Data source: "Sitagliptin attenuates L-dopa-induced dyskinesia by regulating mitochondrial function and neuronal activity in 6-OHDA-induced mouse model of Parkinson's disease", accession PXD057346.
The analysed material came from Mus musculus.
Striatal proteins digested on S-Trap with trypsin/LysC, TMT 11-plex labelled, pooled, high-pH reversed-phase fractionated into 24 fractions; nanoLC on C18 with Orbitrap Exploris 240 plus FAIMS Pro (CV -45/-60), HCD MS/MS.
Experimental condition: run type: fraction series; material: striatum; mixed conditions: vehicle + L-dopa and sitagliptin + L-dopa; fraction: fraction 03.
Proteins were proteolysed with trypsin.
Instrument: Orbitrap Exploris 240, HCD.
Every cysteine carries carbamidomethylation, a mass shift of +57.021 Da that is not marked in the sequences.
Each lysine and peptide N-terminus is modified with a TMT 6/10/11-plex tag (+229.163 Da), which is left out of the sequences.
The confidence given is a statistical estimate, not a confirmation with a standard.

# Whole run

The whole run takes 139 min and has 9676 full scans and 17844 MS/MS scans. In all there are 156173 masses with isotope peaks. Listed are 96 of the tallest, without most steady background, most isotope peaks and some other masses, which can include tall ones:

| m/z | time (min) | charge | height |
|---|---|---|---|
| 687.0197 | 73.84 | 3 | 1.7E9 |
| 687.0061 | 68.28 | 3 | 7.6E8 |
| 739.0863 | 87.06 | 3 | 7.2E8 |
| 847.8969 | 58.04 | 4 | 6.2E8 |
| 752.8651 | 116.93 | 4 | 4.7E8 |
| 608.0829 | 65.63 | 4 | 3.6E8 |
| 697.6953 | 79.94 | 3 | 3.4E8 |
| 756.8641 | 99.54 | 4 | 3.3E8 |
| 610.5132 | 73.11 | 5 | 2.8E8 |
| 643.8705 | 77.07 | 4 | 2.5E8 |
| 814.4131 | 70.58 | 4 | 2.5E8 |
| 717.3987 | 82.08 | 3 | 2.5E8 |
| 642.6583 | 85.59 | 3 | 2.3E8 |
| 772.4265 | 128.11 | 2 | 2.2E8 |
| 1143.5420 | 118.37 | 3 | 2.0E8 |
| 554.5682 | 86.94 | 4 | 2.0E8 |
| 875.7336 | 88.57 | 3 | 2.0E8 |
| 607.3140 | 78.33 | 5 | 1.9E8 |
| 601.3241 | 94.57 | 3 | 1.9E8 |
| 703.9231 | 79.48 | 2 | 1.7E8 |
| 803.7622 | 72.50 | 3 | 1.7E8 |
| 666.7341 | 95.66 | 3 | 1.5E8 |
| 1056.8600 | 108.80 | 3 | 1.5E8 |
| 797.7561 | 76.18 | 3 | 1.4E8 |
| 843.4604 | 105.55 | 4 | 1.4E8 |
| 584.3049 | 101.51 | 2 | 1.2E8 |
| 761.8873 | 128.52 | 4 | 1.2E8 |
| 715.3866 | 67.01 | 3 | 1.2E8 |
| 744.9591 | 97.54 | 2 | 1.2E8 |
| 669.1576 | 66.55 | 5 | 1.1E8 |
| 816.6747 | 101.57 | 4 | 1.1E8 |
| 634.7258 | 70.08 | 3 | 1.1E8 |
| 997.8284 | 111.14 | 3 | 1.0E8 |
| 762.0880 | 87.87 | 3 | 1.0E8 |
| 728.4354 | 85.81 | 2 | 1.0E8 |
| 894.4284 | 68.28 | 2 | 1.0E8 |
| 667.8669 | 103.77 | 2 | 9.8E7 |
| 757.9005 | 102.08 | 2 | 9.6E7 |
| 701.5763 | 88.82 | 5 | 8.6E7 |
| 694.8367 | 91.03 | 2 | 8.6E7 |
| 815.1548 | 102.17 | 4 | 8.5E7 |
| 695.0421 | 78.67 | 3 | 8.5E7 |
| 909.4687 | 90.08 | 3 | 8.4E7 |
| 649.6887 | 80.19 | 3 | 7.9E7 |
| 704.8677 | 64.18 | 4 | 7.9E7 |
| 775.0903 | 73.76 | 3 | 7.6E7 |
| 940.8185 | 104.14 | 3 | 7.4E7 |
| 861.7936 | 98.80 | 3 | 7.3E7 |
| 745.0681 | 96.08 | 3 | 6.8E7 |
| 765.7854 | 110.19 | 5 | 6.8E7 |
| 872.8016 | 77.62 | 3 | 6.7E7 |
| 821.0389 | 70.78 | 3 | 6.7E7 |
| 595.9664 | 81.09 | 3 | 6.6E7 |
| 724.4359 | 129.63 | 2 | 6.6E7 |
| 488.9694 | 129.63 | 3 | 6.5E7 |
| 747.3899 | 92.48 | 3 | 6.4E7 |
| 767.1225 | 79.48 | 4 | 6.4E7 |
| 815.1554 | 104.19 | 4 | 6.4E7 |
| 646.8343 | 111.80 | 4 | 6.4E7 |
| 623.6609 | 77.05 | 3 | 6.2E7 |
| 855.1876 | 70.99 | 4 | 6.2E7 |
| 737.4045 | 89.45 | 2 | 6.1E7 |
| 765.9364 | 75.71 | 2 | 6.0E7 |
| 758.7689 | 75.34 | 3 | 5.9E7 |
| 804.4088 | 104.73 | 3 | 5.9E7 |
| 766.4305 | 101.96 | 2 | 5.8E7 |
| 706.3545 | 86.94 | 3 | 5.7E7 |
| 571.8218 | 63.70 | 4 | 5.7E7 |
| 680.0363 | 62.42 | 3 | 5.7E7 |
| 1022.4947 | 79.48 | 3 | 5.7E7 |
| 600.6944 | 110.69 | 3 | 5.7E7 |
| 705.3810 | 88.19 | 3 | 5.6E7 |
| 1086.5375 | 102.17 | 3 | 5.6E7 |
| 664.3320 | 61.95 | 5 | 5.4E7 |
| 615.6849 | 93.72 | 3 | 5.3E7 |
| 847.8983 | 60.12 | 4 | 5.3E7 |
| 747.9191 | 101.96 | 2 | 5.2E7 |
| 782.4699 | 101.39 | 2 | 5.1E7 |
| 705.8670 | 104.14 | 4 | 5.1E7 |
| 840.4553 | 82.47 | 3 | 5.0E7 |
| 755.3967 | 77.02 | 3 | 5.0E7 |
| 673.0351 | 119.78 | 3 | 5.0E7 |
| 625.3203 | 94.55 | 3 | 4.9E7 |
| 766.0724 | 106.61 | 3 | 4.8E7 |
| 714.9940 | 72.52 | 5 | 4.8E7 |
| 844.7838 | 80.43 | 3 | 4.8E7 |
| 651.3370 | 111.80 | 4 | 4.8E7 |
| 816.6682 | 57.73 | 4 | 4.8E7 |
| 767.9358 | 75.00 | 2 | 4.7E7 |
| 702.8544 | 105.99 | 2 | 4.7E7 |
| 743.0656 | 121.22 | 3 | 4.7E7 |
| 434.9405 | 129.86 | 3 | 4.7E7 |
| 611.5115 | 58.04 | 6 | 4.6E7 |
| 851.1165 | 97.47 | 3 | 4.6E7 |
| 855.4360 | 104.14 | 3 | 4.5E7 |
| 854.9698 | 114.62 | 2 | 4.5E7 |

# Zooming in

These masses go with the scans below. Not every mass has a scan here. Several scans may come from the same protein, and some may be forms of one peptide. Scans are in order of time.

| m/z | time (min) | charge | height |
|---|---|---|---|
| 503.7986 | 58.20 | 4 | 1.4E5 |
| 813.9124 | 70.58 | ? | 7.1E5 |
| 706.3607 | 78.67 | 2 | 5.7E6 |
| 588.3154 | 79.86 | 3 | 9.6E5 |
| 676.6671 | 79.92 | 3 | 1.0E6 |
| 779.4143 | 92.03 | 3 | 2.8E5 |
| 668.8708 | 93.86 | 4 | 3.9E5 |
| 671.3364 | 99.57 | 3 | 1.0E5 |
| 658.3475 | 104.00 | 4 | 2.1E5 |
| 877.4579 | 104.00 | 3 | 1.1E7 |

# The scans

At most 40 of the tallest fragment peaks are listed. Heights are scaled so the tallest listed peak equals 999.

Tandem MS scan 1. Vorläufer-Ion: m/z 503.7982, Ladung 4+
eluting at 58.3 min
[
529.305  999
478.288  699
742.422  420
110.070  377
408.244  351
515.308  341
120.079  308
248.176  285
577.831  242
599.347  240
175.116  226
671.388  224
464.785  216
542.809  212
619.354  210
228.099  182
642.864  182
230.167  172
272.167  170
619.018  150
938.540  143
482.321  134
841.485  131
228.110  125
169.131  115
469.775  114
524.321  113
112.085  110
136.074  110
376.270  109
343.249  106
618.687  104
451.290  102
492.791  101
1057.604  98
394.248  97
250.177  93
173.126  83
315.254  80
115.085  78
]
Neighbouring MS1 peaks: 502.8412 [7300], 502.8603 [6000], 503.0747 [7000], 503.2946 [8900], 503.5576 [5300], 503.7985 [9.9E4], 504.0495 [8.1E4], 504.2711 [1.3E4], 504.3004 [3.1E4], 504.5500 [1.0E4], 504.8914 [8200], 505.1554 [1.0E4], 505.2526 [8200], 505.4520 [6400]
Putative peptide: LRQTSLEPVAFRLPR 0.99
Interpreted peaks:
  112.085 imm. R-NH3
  120.079 imm. F
  175.116 y1
  230.167 cleaved tag
  250.177 b2++
  272.167 y2
  315.254 a1
  343.249 b1
  408.244 b5++
  464.785 b6++
  469.775 y8-NH3++
  478.288 y8++
  482.321 b2-NH3
  524.321 y4-NH3
  529.305 b7++
  542.809 y9++
  577.831 b8++
  599.347 y10++
  642.864 y11++
  671.388 y5-NH3
  742.422 y6-NH3
  841.485 y7-NH3
  938.540 y8-NH3
  1057.604 b7

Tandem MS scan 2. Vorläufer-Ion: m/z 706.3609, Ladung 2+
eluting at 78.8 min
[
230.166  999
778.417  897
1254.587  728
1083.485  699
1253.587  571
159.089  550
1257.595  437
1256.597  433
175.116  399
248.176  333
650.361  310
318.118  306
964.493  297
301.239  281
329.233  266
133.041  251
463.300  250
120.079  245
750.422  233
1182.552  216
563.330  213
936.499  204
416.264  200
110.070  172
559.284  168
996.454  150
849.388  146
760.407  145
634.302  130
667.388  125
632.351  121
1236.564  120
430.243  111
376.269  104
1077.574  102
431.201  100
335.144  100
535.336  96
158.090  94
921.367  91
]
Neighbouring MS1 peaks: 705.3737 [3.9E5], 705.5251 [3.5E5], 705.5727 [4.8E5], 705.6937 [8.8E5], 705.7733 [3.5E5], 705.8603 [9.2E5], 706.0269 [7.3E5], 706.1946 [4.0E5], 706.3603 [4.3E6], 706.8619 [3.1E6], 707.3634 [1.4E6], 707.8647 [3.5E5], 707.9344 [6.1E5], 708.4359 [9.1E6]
Putative peptide: VSFSQWLCR 0.99
Interpreted peaks:
  120.079 imm. F
  133.041 imm. C(cam)
  158.090 y1-NH3
  159.089 imm. W
  175.116 y1
  230.166 cleaved tag
  301.239 a1
  318.118 y2-NH3
  329.233 b1
  335.144 y2
  416.264 b2
  431.201 y3-NH3
  535.336 a3
  563.330 b3
  632.351 b4-H2O
  634.302 y4
  650.361 b4
  750.422 a5
  760.407 b5-H2O
  778.417 b5
  849.388 y6
  936.499 a6
  964.493 b6
  996.454 y7
  1077.574 b7
  1083.485 y8

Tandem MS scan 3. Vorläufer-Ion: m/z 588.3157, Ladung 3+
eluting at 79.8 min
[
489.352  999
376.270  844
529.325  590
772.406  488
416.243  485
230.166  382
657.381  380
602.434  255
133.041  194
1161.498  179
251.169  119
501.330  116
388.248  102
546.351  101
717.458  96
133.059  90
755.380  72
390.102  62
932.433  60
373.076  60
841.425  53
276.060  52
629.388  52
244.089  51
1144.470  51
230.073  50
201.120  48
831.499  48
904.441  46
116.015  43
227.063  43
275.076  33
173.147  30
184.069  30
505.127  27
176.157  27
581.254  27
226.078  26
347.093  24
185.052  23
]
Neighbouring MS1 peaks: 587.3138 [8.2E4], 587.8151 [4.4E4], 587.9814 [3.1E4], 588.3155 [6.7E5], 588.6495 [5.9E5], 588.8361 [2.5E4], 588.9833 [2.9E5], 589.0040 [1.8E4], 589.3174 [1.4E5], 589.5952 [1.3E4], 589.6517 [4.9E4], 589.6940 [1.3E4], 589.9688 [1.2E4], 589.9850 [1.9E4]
Putative peptide: WIQDCNDLLK 0.99
Interpreted peaks:
  133.041 imm. C(cam)
  230.073 internal-ND
  230.166 cleaved tag
  244.089 internal-QD
  275.076 internal-CN
  276.060 internal-DC
  376.270 y1
  388.248 a1
  390.102 internal-DCN
  416.243 b1
  489.352 y2
  501.330 a2
  505.127 internal-DCND
  529.325 b2
  602.434 y3
  629.388 a3
  657.381 b3
  717.458 y4
  755.380 b4-NH3
  772.406 b4
  831.499 y5
  904.441 a5
  932.433 b5
  1144.470 b7-NH3
  1161.498 b7

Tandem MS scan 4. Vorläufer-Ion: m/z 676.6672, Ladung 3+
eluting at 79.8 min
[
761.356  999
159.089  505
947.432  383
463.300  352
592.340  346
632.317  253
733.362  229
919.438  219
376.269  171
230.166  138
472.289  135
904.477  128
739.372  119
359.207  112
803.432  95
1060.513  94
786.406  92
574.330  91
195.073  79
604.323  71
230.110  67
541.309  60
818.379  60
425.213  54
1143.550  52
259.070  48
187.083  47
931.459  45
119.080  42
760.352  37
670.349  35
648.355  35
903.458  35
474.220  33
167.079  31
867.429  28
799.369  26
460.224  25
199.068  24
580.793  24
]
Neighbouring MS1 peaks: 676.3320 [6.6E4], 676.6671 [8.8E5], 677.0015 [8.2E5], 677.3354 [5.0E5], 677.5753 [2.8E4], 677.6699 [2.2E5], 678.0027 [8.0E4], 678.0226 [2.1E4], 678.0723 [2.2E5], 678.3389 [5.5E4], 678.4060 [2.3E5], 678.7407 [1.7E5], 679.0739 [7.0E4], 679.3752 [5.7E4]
Putative peptide: ELCEWLTQM[Oxidation]ESK 0.99
Interpreted peaks:
  159.089 imm. W
  230.110 internal-TQ
  230.166 cleaved tag
  359.207 b1
  376.269 y1
  425.213 y5-H2O++
  463.300 y2
  472.289 b2
  574.330 y3-H2O
  592.340 y3
  604.323 a3
  632.317 b3
  733.362 a4
  739.372 y4
  761.356 b4
  803.432 y5-CH4SO
  867.429 y5
  904.477 y6-CH4SO
  919.438 a5
  947.432 b5
  1060.513 b6
  1143.550 b7-H2O

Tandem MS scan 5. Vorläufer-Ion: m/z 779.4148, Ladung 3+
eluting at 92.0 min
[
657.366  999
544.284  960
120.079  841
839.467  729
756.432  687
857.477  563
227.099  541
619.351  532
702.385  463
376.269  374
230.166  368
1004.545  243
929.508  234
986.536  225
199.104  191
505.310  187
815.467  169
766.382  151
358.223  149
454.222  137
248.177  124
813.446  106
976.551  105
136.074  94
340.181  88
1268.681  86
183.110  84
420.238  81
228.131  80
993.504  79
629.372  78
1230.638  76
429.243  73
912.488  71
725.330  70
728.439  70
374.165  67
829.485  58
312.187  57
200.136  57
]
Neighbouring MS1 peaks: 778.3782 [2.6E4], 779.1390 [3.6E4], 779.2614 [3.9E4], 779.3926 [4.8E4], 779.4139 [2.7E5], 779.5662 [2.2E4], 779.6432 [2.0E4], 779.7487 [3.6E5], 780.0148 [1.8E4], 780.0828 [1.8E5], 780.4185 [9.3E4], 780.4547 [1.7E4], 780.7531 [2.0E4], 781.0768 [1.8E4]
Putative peptide: QADIVTFPEINLM[Oxidation]NEK 0.99
Interpreted peaks:
  120.079 imm. F
  199.104 internal-PE-CO
  200.136 internal-IN-CO
  227.099 internal-PE
  228.131 internal-IN
  230.166 cleaved tag
  340.181 internal-PEI
  358.223 b1
  374.165 internal-FPE
  376.269 y1
  454.222 internal-PEIN
  505.310 y2
  544.284 b3
  619.351 y3
  629.372 a4
  657.366 b4
  702.385 y4-CH4SO
  728.439 a5
  756.432 b5
  766.382 y4
  815.467 y5-CH4SO
  829.485 a6
  839.467 b6-H2O
  857.477 b6
  929.508 y6-CH4SO
  976.551 a7
  986.536 b7-H2O
  993.504 y6
  1004.545 b7
  1230.638 b9
  1268.681 y9-CH4SO

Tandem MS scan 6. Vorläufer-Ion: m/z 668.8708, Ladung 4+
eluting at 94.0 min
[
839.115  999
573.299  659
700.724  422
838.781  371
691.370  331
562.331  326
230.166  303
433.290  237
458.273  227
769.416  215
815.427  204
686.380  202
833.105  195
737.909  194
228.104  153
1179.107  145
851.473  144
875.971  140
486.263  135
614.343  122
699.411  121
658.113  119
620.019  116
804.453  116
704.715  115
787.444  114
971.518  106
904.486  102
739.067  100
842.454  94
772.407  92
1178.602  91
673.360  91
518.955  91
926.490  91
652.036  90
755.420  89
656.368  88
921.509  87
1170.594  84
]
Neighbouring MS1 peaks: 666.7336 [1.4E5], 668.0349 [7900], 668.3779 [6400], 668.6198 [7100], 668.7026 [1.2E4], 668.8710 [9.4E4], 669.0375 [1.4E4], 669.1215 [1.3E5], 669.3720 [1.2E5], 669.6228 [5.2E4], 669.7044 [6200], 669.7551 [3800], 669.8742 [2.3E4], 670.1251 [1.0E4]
Putative peptide: IDDLERQVLSRVNTLEEGK 0.99
Interpreted peaks:
  230.166 cleaved tag
  433.290 y2
  458.273 b2
  486.263 b6++
  518.955 b11+++
  562.331 y3
  573.299 b3
  620.019 y14+++
  656.368 b9++
  673.360 y4-H2O
  686.380 b4
  691.370 y4
  700.724 y16+++
  737.909 y11++
  739.067 y17+++
  769.416 b11-NH3++
  787.444 y12++
  804.453 y5
  815.427 b5
  851.473 y13++
  875.971 b13-NH3++
  926.490 b14-NH3++
  971.518 b6

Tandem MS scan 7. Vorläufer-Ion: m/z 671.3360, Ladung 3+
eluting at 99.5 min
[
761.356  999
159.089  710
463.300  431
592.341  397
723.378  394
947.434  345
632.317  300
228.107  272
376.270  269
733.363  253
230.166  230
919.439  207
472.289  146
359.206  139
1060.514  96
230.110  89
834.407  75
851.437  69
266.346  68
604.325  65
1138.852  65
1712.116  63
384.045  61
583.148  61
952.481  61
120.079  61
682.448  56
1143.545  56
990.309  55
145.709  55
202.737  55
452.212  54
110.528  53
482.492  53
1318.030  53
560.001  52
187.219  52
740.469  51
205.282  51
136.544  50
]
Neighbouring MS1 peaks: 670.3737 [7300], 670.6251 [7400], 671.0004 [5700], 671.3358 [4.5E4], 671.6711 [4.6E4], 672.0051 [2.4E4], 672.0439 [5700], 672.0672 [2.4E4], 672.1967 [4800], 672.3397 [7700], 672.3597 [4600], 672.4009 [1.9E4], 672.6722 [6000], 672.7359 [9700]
Relative to scan 4, the neutral mass is about 15.99 Da lighter. Recurring here: scan 4's b2, b3, b4, b5, b6, y1, y2 and y3. Moved by the same mass: scan 4's y4 to 723.378, y5 to 851.437.
Putative peptide: ELCEWLTQMESK 0.99
Interpreted peaks:
  159.089 imm. W
  230.110 internal-TQ
  230.166 cleaved tag
  359.206 b1
  376.270 y1
  463.300 y2
  472.289 b2
  592.341 y3
  604.325 a3
  632.317 b3
  723.378 y4
  733.363 a4
  761.356 b4
  834.407 y5-NH3
  851.437 y5
  919.439 a5
  947.434 b5
  952.481 y6
  1060.514 b6
  1143.545 b7-H2O

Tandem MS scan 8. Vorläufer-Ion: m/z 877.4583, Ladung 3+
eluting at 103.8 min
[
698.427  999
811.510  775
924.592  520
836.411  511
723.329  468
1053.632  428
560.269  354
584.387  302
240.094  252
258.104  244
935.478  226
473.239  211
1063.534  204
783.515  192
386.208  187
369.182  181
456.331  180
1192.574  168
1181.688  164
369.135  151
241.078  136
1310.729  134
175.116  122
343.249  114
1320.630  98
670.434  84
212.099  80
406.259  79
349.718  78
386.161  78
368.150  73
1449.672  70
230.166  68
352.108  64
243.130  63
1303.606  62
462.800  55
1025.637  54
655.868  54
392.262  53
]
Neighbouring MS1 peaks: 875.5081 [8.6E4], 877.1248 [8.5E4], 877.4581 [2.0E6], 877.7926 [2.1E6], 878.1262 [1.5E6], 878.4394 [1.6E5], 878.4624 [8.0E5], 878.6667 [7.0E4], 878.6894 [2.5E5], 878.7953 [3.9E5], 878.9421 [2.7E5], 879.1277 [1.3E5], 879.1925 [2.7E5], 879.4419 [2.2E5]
Putative peptide: LLQNILEQEQEQVLYSSPNR 0.99
Interpreted peaks:
  175.116 y1
  212.099 internal-PN
  230.166 cleaved tag
  240.094 internal-EQ-H2O
  243.130 internal-LE
  258.104 internal-EQ
  343.249 b1
  368.150 internal-QEQ-H2O
  369.182 y3-NH3
  386.161 internal-QEQ
  386.208 y3
  456.331 b2
  473.239 y4
  560.269 y5
  584.387 b3
  670.434 a4
  698.427 b4
  723.329 y6
  783.515 a5
  811.510 b5
  836.411 y7
  924.592 b6
  935.478 y8
  1025.637 a7
  1053.632 b7
  1063.534 y9
  1181.688 b8
  1192.574 y10
  1303.606 y11-NH3
  1310.729 b9
  1320.630 y11
  1449.672 y12

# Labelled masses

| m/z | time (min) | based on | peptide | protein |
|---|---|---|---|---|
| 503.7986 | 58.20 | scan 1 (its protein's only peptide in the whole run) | LRQTSLEPVAFRLPR | Coro7 (rests on one peptide) |
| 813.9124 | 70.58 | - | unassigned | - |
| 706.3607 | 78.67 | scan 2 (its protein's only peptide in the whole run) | VSFSQWLCR | Gfer (rests on one peptide) |
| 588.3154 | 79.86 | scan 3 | WIQDCNDLLK | Syne1 |
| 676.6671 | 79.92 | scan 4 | ELCEWLTQM[Oxidation]ESK | Syne1 |
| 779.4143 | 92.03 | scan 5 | QADIVTFPEINLM[Oxidation]NEK | Syne1 |
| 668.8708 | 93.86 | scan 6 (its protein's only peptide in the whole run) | IDDLERQVLSRVNTLEEGK | Nptx1 (rests on one peptide) |
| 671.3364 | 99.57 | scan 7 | ELCEWLTQMESK | Syne1 |
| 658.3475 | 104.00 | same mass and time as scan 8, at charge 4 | LLQNILEQEQEQVLYSSPNR | Syne1 |
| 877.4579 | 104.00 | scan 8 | LLQNILEQEQEQVLYSSPNR | Syne1 |

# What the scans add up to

- Scans 3, 4, 5, 7 and 8: 4 peptides of Nesprin-1 (Syne1, Q6ZWR6). These scans cover residues 4578-4593, 6315-6334, 7285-7294 and 7794-7805 of its 8799 residues.